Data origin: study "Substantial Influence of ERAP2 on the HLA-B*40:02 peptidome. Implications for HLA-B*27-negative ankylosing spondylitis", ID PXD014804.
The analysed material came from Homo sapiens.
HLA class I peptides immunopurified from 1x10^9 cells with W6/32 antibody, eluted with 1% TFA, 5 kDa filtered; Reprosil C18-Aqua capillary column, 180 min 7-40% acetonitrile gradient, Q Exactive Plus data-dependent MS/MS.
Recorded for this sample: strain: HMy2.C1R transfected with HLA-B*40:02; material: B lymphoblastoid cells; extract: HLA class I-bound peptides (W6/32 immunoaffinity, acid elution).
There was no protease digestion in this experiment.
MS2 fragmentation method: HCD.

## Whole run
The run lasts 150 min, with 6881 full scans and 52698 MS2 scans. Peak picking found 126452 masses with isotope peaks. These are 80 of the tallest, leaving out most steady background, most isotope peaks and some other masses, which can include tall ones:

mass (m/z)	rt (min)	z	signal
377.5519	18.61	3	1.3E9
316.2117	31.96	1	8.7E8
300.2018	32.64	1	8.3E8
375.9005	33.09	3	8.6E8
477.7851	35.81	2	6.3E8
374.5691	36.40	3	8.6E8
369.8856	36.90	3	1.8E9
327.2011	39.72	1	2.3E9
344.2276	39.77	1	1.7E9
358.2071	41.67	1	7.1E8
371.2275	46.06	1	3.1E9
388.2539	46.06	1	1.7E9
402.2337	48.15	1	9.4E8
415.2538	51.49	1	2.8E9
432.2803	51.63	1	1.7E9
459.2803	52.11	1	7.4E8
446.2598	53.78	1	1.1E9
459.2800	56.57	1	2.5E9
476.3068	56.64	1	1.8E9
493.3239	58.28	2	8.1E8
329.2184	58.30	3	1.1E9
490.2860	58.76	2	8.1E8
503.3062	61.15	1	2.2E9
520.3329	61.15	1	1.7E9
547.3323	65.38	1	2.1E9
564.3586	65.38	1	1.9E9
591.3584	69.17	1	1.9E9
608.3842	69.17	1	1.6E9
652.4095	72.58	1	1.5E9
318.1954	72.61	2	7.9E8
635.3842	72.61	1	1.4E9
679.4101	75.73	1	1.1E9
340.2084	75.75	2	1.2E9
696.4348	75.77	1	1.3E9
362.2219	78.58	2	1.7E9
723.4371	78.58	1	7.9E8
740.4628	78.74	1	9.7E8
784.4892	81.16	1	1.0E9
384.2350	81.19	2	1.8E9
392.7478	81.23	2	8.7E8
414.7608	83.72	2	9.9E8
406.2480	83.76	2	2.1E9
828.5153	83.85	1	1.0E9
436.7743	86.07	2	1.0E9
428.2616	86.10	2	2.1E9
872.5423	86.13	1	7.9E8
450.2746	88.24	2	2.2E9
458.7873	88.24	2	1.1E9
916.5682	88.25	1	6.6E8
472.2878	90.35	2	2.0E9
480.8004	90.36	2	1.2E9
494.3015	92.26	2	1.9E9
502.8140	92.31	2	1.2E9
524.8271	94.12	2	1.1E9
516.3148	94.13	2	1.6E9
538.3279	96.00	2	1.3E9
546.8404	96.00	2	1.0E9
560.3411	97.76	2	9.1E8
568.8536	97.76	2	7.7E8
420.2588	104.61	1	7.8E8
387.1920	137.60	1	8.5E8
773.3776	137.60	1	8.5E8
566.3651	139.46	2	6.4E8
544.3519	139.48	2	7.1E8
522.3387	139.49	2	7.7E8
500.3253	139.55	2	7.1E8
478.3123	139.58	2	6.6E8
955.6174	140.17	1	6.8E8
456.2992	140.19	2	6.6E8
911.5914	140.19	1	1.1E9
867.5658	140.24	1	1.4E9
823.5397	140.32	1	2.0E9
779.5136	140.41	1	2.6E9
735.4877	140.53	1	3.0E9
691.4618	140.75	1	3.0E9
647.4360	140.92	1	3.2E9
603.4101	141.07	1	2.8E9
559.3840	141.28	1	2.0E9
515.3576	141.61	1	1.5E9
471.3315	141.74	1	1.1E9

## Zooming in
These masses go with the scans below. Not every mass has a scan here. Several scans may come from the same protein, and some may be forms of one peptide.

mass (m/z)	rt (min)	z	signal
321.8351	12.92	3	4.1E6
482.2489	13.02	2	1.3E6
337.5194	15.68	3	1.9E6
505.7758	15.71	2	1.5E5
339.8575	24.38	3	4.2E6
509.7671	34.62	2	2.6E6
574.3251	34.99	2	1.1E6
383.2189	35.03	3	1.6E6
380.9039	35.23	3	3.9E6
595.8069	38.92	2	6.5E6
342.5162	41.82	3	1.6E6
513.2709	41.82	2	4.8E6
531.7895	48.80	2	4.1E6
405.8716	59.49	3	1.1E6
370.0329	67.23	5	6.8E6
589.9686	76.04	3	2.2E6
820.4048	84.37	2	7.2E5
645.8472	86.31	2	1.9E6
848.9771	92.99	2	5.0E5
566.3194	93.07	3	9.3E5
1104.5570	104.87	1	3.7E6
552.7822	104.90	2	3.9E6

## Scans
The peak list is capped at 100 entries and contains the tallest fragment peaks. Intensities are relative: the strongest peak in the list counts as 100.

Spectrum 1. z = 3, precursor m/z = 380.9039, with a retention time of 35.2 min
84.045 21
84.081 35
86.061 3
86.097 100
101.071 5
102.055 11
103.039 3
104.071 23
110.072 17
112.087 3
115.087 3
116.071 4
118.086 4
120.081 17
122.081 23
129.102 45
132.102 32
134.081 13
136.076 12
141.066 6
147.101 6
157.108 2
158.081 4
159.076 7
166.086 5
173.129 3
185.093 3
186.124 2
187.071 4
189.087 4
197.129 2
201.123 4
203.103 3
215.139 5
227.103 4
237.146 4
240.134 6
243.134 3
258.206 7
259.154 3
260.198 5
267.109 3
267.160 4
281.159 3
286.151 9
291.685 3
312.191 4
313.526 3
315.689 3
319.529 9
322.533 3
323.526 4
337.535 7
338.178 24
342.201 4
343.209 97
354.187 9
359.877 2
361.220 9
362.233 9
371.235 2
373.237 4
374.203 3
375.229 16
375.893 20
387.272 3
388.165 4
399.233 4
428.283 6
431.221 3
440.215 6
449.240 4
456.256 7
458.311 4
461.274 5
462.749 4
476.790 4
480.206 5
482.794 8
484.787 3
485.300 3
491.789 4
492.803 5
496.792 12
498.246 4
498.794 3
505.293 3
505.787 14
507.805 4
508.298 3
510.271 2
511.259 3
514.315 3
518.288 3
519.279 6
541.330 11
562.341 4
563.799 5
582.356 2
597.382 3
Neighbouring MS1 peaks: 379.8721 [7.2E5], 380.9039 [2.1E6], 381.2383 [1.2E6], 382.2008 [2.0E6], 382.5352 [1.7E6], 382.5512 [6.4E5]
Peptide candidates: {"RELGARVRAL": "95%"}
From: DNA replication factor Cdt1 (CDT1, Q9H211)
Assigned peaks: 84.045 [E-H2O immonium], 86.097 [L/I immonium], 102.055 [E immonium], 112.087 [R-NH3 immonium], 132.102 [y1], 286.151 [b2], 342.201 [b6²⁺], 371.235 [a3], 375.229 [precursor-NH3³⁺], 399.233 [b3], 428.283 [y8²⁺], 456.256 [b4], 458.311 [y4], 461.274 [b8-NH3²⁺], 492.803 [y9²⁺], 496.792 [b9-NH3²⁺], 510.271 [b5-NH3], 597.382 [y5-NH3]

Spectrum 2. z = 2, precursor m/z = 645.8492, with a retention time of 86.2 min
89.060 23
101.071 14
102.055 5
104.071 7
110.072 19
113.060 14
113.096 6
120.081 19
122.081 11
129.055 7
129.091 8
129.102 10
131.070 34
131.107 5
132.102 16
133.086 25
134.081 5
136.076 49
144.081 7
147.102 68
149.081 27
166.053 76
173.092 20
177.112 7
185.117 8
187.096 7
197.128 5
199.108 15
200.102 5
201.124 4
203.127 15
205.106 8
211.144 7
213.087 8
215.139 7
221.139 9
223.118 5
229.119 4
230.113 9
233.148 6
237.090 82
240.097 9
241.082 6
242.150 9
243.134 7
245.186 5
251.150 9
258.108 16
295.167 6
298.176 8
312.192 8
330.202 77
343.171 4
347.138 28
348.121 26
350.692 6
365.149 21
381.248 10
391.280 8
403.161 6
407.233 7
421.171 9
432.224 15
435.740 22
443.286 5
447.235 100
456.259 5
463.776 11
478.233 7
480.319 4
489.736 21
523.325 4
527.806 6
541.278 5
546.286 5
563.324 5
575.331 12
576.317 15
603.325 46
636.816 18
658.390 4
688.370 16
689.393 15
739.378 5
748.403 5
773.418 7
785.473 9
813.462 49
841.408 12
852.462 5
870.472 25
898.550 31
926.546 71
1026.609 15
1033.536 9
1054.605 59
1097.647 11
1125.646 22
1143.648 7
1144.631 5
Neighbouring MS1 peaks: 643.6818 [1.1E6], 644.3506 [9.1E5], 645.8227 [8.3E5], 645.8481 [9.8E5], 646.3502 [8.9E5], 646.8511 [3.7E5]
Peptide candidates: {"GERLFPLIQAM(ox)": "99%"}
From: Polyadenylate-binding protein 1 (PABPC1, P11940) (or a close relative)
Assigned peaks: 101.071 [Q immonium], 102.055 [E immonium], 120.081 [F immonium], 166.053 [y1], 173.092 [y2-CH4SO], 237.090 [y2], 343.171 [b3], 347.138 [y3-H2O], 348.121 [y3-NH3], 350.692 [b6²⁺], 365.149 [y3], 407.233 [b7²⁺], 456.259 [b4], 463.776 [b8²⁺], 478.233 [y4], 523.325 [internal PLIQA], 527.806 [b9²⁺], 563.324 [b10²⁺], 575.331 [a5], 603.325 [b5], 688.370 [y6], 813.462 [b7], 898.550 [a8], 926.546 [b8], 1026.609 [a9], 1054.605 [b9], 1097.647 [a10], 1125.646 [b10]

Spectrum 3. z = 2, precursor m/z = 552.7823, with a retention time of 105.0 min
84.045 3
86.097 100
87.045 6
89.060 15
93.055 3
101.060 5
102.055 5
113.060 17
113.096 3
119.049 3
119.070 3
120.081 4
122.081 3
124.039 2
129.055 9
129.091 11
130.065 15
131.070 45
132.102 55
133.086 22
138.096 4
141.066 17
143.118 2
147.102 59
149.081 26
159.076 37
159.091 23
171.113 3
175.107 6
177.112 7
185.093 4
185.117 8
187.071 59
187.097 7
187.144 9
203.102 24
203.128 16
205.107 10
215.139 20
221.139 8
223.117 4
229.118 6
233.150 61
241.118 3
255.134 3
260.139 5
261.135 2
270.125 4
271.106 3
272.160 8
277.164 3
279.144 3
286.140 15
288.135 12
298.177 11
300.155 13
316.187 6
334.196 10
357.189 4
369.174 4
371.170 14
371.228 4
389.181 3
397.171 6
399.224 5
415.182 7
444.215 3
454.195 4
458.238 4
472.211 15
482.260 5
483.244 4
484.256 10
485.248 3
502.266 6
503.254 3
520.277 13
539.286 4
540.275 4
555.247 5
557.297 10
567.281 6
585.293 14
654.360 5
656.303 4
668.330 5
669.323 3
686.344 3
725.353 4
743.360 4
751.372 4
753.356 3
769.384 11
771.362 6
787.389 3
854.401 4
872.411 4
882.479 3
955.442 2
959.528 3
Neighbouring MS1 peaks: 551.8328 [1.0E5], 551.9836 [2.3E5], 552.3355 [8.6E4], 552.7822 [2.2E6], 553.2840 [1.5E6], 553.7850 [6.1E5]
Peptide candidates: {"GELDGLWTTI": "99%"}
From: Immunoglobulin heavy constant gamma 1 (IGHG1, P01857) (or a close relative)
Assigned peaks: 84.045 [E-H2O immonium], 86.097 [L/I immonium], 102.055 [E immonium], 132.102 [y1], 143.118 [internal GL-CO], 159.076 [a2], 159.091 [W immonium], 171.113 [internal GL], 175.107 [internal TT-CO], 185.093 [internal TT-H2O], 187.071 [b2], 203.102 [internal TT], 215.139 [y2-H2O], 229.118 [internal LD], 233.150 [y2], 260.139 [internal WT-CO], 270.125 [internal WT-H2O], 272.160 [a3], 286.140 [internal LDG], 288.135 [internal WT], 300.155 [b3], 316.187 [y3-H2O], 334.196 [y3], 357.189 [internal GLW], 371.170 [internal WTT-H2O], 389.181 [internal WTT], 397.171 [b4-H2O], 399.224 [internal LDGL], 415.182 [b4], 454.195 [b5-H2O], 458.238 [internal GLWT], 472.211 [b5], 502.266 [y4-H2O], 520.277 [y4], 567.281 [b6-H2O], 585.293 [b6], 753.356 [b7-H2O], 771.362 [b7], 787.389 [y7-H2O], 854.401 [b8-H2O], 872.411 [b8], 955.442 [b9-H2O]

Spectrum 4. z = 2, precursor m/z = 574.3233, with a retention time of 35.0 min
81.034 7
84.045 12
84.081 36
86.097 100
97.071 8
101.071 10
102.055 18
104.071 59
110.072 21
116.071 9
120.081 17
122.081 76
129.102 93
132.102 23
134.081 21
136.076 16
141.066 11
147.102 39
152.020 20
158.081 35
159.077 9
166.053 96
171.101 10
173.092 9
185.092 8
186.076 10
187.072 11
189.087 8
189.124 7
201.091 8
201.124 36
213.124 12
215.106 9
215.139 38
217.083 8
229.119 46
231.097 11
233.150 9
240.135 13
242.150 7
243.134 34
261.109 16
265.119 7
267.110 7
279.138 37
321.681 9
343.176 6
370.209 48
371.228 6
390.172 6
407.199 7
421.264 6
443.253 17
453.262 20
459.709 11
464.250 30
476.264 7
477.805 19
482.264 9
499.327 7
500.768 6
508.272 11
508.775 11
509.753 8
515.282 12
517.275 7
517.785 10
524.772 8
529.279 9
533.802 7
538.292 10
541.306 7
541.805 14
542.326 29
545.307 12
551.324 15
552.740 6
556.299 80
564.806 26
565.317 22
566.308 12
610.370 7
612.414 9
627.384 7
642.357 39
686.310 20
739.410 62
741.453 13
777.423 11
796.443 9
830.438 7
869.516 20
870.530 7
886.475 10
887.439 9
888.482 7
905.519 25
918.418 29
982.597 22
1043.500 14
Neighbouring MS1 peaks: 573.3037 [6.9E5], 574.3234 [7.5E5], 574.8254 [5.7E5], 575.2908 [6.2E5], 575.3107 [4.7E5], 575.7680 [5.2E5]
Peptide candidates: {"LEKKLEQIM(ox)": "99%"}
From: Ski-like protein (SKIL, P12757)
Assigned peaks: 84.045 [E-H2O immonium], 84.081 [K-NH3 immonium], 86.097 [L/I immonium], 101.071 [Q immonium], 102.055 [E immonium], 166.053 [y1], 215.139 [a2], 243.134 [b2], 279.138 [y2], 371.228 [b3], 390.172 [y3-NH3], 407.199 [y3], 421.264 [y7-CH4SO²⁺], 453.262 [y7²⁺], 499.327 [b4], 508.775 [y8-H2O²⁺], 517.785 [y8²⁺], 542.326 [precursor-CH4SO²⁺], 565.317 [precursor-H2O²⁺], 612.414 [b5], 741.453 [b6], 777.423 [y6], 869.516 [b7], 888.482 [y7-NH3], 905.519 [y7], 982.597 [b8]

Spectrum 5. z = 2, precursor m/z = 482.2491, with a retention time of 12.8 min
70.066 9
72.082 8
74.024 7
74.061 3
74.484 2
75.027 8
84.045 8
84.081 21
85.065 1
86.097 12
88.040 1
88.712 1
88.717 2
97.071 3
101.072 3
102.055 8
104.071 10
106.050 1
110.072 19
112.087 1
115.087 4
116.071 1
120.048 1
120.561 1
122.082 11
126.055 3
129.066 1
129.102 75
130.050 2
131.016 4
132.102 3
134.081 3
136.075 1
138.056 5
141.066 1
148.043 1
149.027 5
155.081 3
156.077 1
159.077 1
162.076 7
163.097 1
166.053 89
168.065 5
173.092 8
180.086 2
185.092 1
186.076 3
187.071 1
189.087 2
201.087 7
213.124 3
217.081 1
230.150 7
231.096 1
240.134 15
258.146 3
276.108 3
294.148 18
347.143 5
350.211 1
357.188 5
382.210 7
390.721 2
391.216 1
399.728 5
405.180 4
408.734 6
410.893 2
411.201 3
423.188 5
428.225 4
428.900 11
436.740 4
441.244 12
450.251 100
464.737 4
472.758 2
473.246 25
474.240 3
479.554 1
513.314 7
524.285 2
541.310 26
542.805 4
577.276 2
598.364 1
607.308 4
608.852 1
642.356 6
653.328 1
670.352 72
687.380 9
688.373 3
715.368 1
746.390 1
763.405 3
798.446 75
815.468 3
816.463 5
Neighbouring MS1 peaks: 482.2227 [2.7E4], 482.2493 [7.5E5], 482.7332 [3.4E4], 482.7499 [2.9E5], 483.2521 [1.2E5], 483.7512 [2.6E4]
Peptide candidates: {"AERAIEKM(ox)": "99%"}
From: Polyadenylate-binding protein 1 (PABPC1, P11940)
Assigned peaks: 84.045 [E-H2O immonium], 84.081 [K-NH3 immonium], 86.097 [L/I immonium], 102.055 [E immonium], 112.087 [R-NH3 immonium], 148.043 [y1-H2O], 166.053 [y1], 173.092 [a2], 201.087 [b2], 230.150 [y2-CH4SO], 240.134 [internal EK-H2O], 258.146 [internal EK], 294.148 [y2], 350.211 [y6-CH4SO²⁺], 357.188 [b3], 382.210 [y6²⁺], 390.721 [b7-H2O²⁺], 391.216 [b7-NH3²⁺], 399.728 [b7²⁺], 405.180 [y3-H2O], 411.201 [b4-NH3], 423.188 [y3], 428.225 [b4], 450.251 [precursor-CH4SO²⁺], 473.246 [precursor-H2O²⁺], 513.314 [a5], 524.285 [b5-NH3], 541.310 [b5], 607.308 [y5], 642.356 [a6], 653.328 [b6-NH3], 670.352 [b6], 746.390 [y6-NH3], 798.446 [b7]

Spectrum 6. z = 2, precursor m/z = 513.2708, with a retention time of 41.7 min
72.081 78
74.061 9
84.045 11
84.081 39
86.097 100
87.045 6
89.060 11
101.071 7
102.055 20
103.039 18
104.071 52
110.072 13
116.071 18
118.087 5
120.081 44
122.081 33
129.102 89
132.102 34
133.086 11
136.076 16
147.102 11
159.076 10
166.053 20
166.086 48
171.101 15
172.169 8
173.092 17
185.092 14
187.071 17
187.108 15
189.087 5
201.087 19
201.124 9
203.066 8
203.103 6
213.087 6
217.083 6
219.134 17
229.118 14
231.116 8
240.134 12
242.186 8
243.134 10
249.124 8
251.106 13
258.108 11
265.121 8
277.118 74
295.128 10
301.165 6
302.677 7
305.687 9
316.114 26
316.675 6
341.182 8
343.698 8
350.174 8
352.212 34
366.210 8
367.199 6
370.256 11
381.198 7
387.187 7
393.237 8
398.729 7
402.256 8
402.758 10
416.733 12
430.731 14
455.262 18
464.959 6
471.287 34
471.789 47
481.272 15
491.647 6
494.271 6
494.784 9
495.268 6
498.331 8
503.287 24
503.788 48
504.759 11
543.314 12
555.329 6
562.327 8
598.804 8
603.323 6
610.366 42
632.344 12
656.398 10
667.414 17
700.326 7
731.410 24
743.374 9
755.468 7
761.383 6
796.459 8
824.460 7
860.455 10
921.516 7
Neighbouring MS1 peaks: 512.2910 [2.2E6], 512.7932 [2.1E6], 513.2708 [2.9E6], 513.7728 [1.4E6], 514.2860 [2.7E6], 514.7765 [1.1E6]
Peptide candidates: {"KEKM(ox)VVEF": "90%"}
From: V-type proton ATPase subunit d 1 (ATP6V0D1, P61421)
Assigned peaks: 72.081 [V immonium], 84.045 [E-H2O immonium], 84.081 [K-NH3 immonium], 102.055 [E immonium], 120.081 [F immonium], 166.086 [y1], 240.134 [b2-H2O], 277.118 [y2-H2O], 295.128 [y2], 316.675 [b5²⁺], 366.210 [b6²⁺], 430.731 [b7²⁺], 481.272 [precursor-CH4SO²⁺], 504.759 [precursor-NH3²⁺], 632.344 [b5], 667.414 [b6-CH4SO], 731.410 [b6], 796.459 [b7-CH4SO], 860.455 [b7]

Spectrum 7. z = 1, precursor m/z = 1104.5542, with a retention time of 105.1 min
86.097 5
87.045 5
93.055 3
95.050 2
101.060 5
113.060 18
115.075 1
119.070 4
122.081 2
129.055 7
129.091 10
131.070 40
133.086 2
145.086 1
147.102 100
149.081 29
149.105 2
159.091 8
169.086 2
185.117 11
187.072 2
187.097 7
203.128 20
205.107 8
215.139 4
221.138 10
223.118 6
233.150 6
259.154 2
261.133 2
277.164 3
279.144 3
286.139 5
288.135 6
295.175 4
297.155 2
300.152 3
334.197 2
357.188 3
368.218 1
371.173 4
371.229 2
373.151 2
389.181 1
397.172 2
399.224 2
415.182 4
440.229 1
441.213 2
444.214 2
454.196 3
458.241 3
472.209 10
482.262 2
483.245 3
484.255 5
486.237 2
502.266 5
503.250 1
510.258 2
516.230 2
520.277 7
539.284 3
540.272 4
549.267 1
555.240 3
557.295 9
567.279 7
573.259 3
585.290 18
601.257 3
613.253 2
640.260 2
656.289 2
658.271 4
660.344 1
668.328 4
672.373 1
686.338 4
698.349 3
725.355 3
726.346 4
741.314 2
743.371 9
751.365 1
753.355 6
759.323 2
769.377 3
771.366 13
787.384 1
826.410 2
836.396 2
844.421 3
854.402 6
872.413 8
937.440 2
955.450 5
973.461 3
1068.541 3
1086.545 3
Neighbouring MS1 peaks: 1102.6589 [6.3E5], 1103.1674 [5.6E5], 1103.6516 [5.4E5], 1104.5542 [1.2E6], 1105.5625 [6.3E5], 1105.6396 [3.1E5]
The same neutral mass as scan 3, at another charge and at about the same time. Recurring here: that scan's b4, b5, b6, b7, b8, y2, y3 and y4.
Peptide candidates: {"GELDGLWTTI": "99%"}
From: Immunoglobulin heavy constant gamma 1 (IGHG1, P01857) (or a close relative)
Assigned peaks: 86.097 [L/I immonium], 159.091 [W immonium], 187.072 [b2], 215.139 [y2-H2O], 233.150 [y2], 286.139 [internal LDG], 300.152 [b3], 334.197 [y3], 371.173 [internal WTT-H2O], 389.181 [internal WTT], 399.224 [internal LDGL], 415.182 [b4], 454.196 [b5-H2O], 458.241 [internal GLWT], 472.209 [b5], 502.266 [y4-H2O], 520.277 [y4], 557.295 [a6], 567.279 [b6-H2O], 585.290 [b6], 672.373 [y6-H2O], 743.371 [a7], 753.355 [b7-H2O], 771.366 [b7], 844.421 [a8], 854.402 [b8-H2O], 872.413 [b8], 955.450 [b9-H2O], 973.461 [b9], 1086.545 [precursor-H2O]

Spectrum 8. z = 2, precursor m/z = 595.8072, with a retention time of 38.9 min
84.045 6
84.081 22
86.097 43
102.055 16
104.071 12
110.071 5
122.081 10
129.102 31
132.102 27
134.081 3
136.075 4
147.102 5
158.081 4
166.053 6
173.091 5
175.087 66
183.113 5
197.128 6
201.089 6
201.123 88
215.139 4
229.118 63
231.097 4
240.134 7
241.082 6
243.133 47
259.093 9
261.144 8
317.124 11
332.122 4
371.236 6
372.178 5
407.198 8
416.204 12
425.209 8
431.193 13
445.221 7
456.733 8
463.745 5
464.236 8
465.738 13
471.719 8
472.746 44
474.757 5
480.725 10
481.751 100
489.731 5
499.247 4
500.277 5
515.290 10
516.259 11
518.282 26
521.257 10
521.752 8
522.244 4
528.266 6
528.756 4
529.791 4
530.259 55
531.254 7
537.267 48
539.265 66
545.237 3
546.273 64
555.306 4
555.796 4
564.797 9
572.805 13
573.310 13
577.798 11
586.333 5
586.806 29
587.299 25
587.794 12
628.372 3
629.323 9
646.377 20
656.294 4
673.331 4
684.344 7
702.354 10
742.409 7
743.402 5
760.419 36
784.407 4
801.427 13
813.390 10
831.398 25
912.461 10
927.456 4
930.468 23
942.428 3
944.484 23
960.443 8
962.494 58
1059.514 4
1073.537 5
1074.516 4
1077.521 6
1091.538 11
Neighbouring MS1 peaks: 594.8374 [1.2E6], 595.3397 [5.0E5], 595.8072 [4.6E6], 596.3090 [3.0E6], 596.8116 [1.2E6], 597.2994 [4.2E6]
Peptide candidates: {"LDCVRTIEEL": "99%"}
From: Terminal uridylyltransferase 7 (TUT7, Q5VYS8)
Assigned peaks: 84.045 [E-H2O immonium], 86.097 [L/I immonium], 102.055 [E immonium], 132.102 [y1], 197.128 [internal TI-H2O], 201.123 [a2], 215.139 [internal TI], 229.118 [b2], 231.097 [internal EE-CO], 241.082 [internal EE-H2O], 243.133 [y2-H2O], 259.093 [internal EE], 261.144 [y2], 332.122 [b3], 371.236 [internal RTI], 372.178 [y3-H2O], 431.193 [b4], 456.733 [b8-H2O²⁺], 465.738 [b8²⁺], 472.746 [y8-H2O²⁺], 481.751 [y8²⁺], 521.257 [b9-H2O²⁺], 530.259 [b9²⁺], 539.265 [y9²⁺], 586.806 [precursor-H2O²⁺], 587.299 [b5], 742.409 [y6-H2O], 760.419 [y6], 784.407 [b7-NH3], 801.427 [b7], 912.461 [b8-H2O], 930.468 [b8], 944.484 [y8-H2O], 962.494 [y8], 1059.514 [b9], 1077.521 [y9]

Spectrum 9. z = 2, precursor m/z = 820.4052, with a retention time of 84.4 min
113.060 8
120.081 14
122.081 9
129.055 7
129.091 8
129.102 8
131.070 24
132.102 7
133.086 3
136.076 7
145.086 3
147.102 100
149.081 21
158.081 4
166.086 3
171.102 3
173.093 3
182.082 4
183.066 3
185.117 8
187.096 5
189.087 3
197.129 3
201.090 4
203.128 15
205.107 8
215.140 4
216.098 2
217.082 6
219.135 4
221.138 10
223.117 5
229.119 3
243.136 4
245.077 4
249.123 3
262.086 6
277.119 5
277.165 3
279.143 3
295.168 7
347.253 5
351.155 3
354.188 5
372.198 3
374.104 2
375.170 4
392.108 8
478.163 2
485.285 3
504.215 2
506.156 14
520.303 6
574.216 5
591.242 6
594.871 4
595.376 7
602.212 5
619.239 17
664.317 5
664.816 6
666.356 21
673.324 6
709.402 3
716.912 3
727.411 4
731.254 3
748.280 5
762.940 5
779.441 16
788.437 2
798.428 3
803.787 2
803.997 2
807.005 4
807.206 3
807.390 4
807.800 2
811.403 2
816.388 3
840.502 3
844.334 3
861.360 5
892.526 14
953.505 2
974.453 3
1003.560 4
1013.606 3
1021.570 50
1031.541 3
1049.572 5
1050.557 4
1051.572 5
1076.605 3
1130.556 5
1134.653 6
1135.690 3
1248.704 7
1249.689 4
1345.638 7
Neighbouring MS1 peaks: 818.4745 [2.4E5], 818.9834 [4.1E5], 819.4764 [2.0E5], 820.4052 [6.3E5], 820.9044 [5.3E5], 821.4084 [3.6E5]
Peptide candidates: {"DEM(ox)NIEIIRNTLY": "99%"}
From: V-type proton ATPase subunit d 1 (ATP6V0D1, P61421)
Assigned peaks: 136.076 [Y immonium], 182.082 [y1], 217.082 [a2], 245.077 [b2], 295.168 [y2], 354.188 [internal RNT-H2O], 372.198 [internal RNT], 374.104 [b3-H2O], 375.170 [internal M(ox)NI], 392.108 [b3], 478.163 [a4], 485.285 [internal IRNT], 504.215 [internal EM(ox)NI], 506.156 [b4], 591.242 [a5], 602.212 [b5-NH3], 619.239 [b5], 664.317 [b11-H2O²⁺], 664.816 [b11-NH3²⁺], 666.356 [y5], 673.324 [b11²⁺], 731.254 [b6-NH3], 748.280 [b6], 779.441 [y6], 811.403 [precursor-H2O²⁺], 844.334 [b7-NH3], 861.360 [b7], 892.526 [y7], 974.453 [b8], 1003.560 [y8-H2O], 1021.570 [y8], 1130.556 [b9], 1134.653 [y9], 1248.704 [y10], 1345.638 [b11]

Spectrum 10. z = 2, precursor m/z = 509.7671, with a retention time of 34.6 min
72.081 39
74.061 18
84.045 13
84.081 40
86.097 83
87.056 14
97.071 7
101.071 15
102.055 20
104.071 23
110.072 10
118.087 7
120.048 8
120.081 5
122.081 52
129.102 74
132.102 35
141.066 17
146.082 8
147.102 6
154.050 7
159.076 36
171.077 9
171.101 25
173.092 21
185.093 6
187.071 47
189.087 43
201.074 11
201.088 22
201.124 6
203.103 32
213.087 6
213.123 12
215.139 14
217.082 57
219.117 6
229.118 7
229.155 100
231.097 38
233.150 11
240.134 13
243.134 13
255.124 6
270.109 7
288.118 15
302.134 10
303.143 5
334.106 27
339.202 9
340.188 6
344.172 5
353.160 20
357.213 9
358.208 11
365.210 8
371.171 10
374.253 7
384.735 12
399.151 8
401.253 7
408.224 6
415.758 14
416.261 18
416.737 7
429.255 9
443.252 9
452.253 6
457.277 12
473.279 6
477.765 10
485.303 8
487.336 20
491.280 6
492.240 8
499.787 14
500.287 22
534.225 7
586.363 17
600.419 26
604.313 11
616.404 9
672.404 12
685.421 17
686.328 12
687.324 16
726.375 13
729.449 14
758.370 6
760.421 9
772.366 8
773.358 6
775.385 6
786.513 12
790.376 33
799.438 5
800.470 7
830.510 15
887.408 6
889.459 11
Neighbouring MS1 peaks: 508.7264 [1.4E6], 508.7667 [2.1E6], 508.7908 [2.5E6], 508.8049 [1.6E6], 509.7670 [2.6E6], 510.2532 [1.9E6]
Peptide candidates: {"GEM(ox)VTKQPL": "99%"}
From: Exportin-1 (XPO1, O14980)
Assigned peaks: 72.081 [V immonium], 74.061 [T immonium], 84.045 [E-H2O immonium], 84.081 [K-NH3 immonium], 86.097 [L/I immonium], 101.071 [Q immonium], 102.055 [E immonium], 132.102 [y1], 159.076 [a2], 187.071 [b2], 229.155 [y2], 270.109 [b3-CH4SO], 334.106 [b3], 339.202 [y3-H2O], 340.188 [y3-NH3], 357.213 [y3], 358.208 [internal TKQ], 384.735 [y7-CH4SO²⁺], 408.224 [y7-NH3²⁺], 416.737 [y7²⁺], 457.277 [internal VTKQ], 477.765 [precursor-CH4SO²⁺], 485.303 [y4], 534.225 [b5], 586.363 [y5], 685.421 [y6], 726.375 [b7-CH4SO], 772.366 [b7-H2O], 773.358 [b7-NH3], 790.376 [b7]

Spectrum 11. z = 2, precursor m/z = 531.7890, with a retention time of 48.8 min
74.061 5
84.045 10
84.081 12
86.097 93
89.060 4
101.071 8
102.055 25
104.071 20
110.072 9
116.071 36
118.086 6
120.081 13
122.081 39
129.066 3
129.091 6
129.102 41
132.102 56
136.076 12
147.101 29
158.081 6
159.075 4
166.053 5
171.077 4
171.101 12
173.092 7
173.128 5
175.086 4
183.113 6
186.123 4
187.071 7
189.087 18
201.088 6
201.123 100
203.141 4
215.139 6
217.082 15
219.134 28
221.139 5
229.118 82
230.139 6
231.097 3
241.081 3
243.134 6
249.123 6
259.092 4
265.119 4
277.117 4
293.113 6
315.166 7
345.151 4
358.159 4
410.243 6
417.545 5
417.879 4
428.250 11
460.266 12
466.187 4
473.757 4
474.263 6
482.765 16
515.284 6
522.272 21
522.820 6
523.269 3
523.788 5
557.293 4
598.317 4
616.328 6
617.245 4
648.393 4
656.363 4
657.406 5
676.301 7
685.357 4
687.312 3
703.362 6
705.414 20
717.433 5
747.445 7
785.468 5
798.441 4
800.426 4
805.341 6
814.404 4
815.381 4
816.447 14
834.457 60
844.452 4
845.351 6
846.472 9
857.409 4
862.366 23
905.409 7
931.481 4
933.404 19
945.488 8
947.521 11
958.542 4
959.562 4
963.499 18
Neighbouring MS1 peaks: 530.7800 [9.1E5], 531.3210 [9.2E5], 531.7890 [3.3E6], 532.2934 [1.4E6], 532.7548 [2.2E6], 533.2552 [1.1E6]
Peptide candidates: {"VEEGKISTSL": "99%"}
From: Exportin-1 (XPO1, O14980)
Assigned peaks: 74.061 [T immonium], 84.045 [E-H2O immonium], 84.081 [K-NH3 immonium], 86.097 [L/I immonium], 102.055 [E immonium], 132.102 [y1], 159.075 [internal EG-CO], 171.077 [internal ST-H2O], 186.123 [internal GK], 187.071 [internal EG], 189.087 [internal ST], 201.123 [a2], 219.134 [y2], 229.118 [b2], 231.097 [internal EE-CO], 241.081 [internal EE-H2O], 259.092 [internal EE], 315.166 [internal EGK], 358.159 [b3], 428.250 [internal EGKI], 523.269 [precursor-NH3²⁺], 648.393 [y6], 656.363 [b6], 705.414 [y7], 816.447 [y8-H2O], 834.457 [y8], 931.481 [b9], 945.488 [y9-H2O], 963.499 [y9]

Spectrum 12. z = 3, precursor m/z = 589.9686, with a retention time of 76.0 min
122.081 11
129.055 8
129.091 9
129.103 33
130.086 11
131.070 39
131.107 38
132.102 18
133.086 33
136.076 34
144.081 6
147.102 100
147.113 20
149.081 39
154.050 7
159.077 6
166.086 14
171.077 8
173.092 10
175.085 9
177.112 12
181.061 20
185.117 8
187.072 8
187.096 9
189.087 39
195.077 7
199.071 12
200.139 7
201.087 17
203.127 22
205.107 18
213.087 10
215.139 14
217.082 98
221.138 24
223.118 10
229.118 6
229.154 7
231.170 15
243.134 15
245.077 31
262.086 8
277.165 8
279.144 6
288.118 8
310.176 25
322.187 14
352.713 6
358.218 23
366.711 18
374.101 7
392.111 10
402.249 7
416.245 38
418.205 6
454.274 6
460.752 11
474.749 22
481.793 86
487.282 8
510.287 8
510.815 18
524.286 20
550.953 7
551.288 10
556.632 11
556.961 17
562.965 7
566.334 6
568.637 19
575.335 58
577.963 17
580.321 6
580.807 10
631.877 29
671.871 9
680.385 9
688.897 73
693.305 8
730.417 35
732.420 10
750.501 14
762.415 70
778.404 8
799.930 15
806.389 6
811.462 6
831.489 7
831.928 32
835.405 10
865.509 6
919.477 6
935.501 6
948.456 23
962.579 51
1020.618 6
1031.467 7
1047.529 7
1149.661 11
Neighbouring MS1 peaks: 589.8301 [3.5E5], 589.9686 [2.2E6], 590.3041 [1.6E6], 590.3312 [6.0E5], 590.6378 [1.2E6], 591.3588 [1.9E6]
Compared with scan 9, this peptide measures about 128.09 Da heavier. The peaks in common include scan 9's b2 and b3. Shifted by that mass: that scan's y1 to 310.176 (y2 here), y7 to 1020.618 (y8 here), y8 to 1149.661 (y9 here).
Peptide candidates: {"DEM(ox)NIEIIRNTLYK": "99%"}
From: V-type proton ATPase subunit d 1 (ATP6V0D1, P61421)
Assigned peaks: 129.103 [y1-H2O], 130.086 [y1-NH3], 136.076 [Y immonium], 147.113 [y1], 217.082 [a2], 245.077 [b2], 310.176 [y2], 374.101 [b3-H2O], 392.111 [b3], 454.274 [y7²⁺], 510.815 [y8²⁺], 566.334 [y9-H2O²⁺], 568.637 [precursor-CH4SO³⁺], 575.335 [y9²⁺], 631.877 [y10²⁺], 680.385 [y11-NH3²⁺], 688.897 [y11²⁺], 730.417 [y12-CH4SO²⁺], 762.415 [y12²⁺], 1020.618 [y8], 1149.661 [y9]

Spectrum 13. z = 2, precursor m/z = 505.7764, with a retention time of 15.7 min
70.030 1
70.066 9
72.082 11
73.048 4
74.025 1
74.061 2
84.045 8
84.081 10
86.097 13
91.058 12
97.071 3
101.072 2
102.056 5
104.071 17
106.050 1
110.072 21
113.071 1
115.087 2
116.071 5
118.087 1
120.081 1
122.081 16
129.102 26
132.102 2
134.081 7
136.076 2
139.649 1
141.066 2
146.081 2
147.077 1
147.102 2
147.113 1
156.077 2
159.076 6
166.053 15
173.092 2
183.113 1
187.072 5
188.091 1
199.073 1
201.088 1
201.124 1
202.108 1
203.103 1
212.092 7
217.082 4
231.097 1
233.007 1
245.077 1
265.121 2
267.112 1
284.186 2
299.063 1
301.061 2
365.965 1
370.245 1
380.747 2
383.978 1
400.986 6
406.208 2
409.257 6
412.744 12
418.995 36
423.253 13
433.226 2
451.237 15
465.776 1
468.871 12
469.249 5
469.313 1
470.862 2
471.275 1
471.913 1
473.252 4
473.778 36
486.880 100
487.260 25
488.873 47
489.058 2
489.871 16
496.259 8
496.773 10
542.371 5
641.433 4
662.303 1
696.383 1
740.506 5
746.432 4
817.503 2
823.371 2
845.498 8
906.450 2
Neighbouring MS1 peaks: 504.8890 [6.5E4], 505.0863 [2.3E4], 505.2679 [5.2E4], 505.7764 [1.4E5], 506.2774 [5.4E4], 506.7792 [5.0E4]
Peptide candidates: {"GEKRKFVM(ox)": "90%"}
From: Eukaryotic translation initiation factor 2 subunit 2 (EIF2S2, P20042)
Assigned peaks: 72.082 [V immonium], 84.045 [E-H2O immonium], 84.081 [K-NH3 immonium], 102.056 [E immonium], 120.081 [F immonium], 159.076 [a2], 166.053 [y1], 187.072 [b2], 201.124 [y2-CH4SO], 265.121 [y2], 380.747 [y6-CH4SO²⁺], 412.744 [y6²⁺], 423.253 [b7²⁺], 473.778 [precursor-CH4SO²⁺], 496.773 [precursor-H2O²⁺], 696.383 [y5], 746.432 [b6], 817.503 [a7], 845.498 [b7]

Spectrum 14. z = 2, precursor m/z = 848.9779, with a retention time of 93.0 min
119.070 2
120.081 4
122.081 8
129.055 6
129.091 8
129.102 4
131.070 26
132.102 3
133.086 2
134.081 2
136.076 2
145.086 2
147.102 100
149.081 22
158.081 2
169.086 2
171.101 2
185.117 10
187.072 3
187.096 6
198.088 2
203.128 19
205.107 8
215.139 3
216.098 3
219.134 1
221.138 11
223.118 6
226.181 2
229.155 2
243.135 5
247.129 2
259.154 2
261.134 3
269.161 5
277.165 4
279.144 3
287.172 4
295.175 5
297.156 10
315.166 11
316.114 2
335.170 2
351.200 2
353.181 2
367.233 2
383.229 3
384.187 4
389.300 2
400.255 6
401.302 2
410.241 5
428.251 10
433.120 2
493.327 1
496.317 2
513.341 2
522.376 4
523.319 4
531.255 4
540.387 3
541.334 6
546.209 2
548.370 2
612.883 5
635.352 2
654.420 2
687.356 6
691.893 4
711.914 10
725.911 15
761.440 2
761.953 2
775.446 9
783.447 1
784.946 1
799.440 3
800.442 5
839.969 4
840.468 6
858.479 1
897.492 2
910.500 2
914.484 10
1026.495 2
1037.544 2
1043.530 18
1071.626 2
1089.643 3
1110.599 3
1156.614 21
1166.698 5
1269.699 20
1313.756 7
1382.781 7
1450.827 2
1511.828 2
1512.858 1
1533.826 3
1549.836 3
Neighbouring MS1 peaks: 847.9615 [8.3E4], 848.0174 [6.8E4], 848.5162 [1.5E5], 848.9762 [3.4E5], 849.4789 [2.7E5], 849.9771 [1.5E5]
Peptide candidates: {"AGSVILLENLRFHVE": "90%"}
From: Phosphoglycerate kinase 1 (PGK1, P00558)
Assigned peaks: 120.081 [F immonium], 198.088 [b3-H2O], 216.098 [b3], 247.129 [y2], 287.172 [a4], 297.156 [b4-H2O], 315.166 [b4], 384.187 [y3], 400.255 [a5], 410.241 [b5-H2O], 428.251 [b5], 513.341 [a6], 523.319 [b6-H2O], 531.255 [y4], 541.334 [b6], 635.352 [y10²⁺], 654.420 [b7], 687.356 [y5], 691.893 [y11²⁺], 725.911 [b13²⁺], 775.446 [b14²⁺], 784.946 [y13²⁺], 800.442 [y6], 839.969 [precursor-H2O²⁺], 840.468 [precursor-NH3²⁺], 914.484 [y7], 1026.495 [y8-NH3], 1043.530 [y8], 1156.614 [y9], 1166.698 [b11], 1269.699 [y10], 1313.756 [b12], 1382.781 [y11], 1450.827 [b13]

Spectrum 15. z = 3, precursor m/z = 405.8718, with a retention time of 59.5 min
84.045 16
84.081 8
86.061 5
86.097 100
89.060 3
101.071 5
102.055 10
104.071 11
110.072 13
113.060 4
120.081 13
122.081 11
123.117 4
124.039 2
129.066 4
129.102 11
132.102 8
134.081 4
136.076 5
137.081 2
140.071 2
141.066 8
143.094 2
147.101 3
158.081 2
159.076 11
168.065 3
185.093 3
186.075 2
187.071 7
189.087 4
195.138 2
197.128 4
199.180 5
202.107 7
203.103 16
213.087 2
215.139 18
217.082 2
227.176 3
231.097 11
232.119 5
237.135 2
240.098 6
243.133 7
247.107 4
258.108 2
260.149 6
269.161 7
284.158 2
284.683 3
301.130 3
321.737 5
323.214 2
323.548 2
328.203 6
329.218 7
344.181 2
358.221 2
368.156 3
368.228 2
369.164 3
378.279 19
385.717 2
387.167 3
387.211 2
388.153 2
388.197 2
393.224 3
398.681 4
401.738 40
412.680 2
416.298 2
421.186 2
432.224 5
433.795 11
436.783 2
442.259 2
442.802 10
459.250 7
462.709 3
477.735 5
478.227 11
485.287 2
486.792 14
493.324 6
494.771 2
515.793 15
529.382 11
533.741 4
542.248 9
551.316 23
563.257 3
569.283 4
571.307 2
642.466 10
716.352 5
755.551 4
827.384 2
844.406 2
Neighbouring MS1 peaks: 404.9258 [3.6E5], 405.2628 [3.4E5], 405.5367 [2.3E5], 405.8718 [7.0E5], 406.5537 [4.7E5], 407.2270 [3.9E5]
Peptide candidates: not identified

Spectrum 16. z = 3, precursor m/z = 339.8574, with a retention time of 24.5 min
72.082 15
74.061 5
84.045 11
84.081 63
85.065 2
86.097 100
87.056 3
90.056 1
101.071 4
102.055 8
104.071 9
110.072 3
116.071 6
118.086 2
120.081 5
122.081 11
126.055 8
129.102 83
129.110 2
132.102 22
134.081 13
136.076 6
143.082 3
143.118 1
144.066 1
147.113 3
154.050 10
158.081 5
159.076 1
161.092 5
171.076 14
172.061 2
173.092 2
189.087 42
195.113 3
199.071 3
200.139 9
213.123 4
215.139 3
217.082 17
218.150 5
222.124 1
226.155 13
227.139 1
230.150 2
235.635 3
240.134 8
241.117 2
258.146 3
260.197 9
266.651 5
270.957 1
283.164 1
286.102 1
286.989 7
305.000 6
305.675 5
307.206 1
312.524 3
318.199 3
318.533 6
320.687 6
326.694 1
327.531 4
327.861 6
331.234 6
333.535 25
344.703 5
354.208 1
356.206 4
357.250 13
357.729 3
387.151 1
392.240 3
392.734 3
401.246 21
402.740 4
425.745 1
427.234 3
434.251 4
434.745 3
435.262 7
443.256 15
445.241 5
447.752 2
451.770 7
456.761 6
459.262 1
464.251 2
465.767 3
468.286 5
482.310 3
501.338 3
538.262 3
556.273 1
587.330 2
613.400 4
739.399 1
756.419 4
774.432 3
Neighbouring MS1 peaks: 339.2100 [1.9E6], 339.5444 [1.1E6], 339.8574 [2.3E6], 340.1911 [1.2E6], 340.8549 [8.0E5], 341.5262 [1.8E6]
Peptide candidates: {"SESTKQPKL": "99%"}
From: DNA polymerase beta (POLB, P06746)
Assigned peaks: 74.061 [T immonium], 84.045 [E-H2O immonium], 84.081 [K-NH3 immonium], 86.097 [L/I immonium], 101.071 [Q immonium], 102.055 [E immonium], 132.102 [y1], 189.087 [a2], 199.071 [b2-H2O], 217.082 [b2], 260.197 [y2], 286.102 [b3-H2O], 307.206 [y5²⁺], 357.250 [y3], 357.729 [y6²⁺], 387.151 [b4-H2O], 392.240 [y7-H2O²⁺], 392.734 [y7-NH3²⁺], 401.246 [y7²⁺], 445.241 [internal STKQ], 456.761 [y8-H2O²⁺], 465.767 [y8²⁺], 468.286 [y4-NH3], 482.310 [internal KQPK], 613.400 [y5]

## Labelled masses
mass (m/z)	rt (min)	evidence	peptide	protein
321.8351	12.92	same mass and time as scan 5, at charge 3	AERAIEKM(ox)	PABPC1
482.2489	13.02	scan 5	AERAIEKM(ox)	PABPC1
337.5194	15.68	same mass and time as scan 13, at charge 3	GEKRKFVM(ox)	EIF2S2
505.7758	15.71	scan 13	GEKRKFVM(ox)	EIF2S2
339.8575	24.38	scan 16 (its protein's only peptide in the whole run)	SESTKQPKL	POLB (rests on one peptide)
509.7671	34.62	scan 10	GEM(ox)VTKQPL	XPO1
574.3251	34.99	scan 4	LEKKLEQIM(ox)	SKIL
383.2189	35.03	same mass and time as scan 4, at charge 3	LEKKLEQIM(ox)	SKIL
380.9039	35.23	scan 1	RELGARVRAL	CDT1
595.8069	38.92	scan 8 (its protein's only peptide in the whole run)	LDCVRTIEEL	TUT7 (rests on one peptide)
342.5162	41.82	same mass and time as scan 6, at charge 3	KEKM(ox)VVEF	ATP6V0D1
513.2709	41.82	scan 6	KEKM(ox)VVEF	ATP6V0D1
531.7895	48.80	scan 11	VEEGKISTSL	XPO1
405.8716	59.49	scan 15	unknown	-
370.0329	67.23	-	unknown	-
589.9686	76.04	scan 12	DEM(ox)NIEIIRNTLYK	ATP6V0D1
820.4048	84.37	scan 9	DEM(ox)NIEIIRNTLY	ATP6V0D1
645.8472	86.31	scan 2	GERLFPLIQAM(ox)	PABPC1 (or a close relative)
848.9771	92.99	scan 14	AGSVILLENLRFHVE	PGK1
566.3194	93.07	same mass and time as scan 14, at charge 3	AGSVILLENLRFHVE	PGK1
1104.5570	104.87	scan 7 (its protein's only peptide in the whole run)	GELDGLWTTI	IGHG1 (or a close relative) (rests on one peptide)
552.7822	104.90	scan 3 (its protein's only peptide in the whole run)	GELDGLWTTI	IGHG1 (or a close relative) (rests on one peptide)

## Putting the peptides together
- Scans 2 and 5: 2 peptides of Polyadenylate-binding protein 1 (PABPC1, P11940). These scans cover residues 151-158 and 563-573 of its 636 residues. 1 of the peptides could also come from a close relative.
- Scans 6, 9 and 12: 3 peptides of V-type proton ATPase subunit d 1 (ATP6V0D1, P61421). These scans cover residues 75-82 and 174-187 of its 351 residues.
- Scans 10 and 11: 2 peptides of Exportin-1 (XPO1, O14980). These scans cover residues 736-744 and 953-962 of its 1071 residues.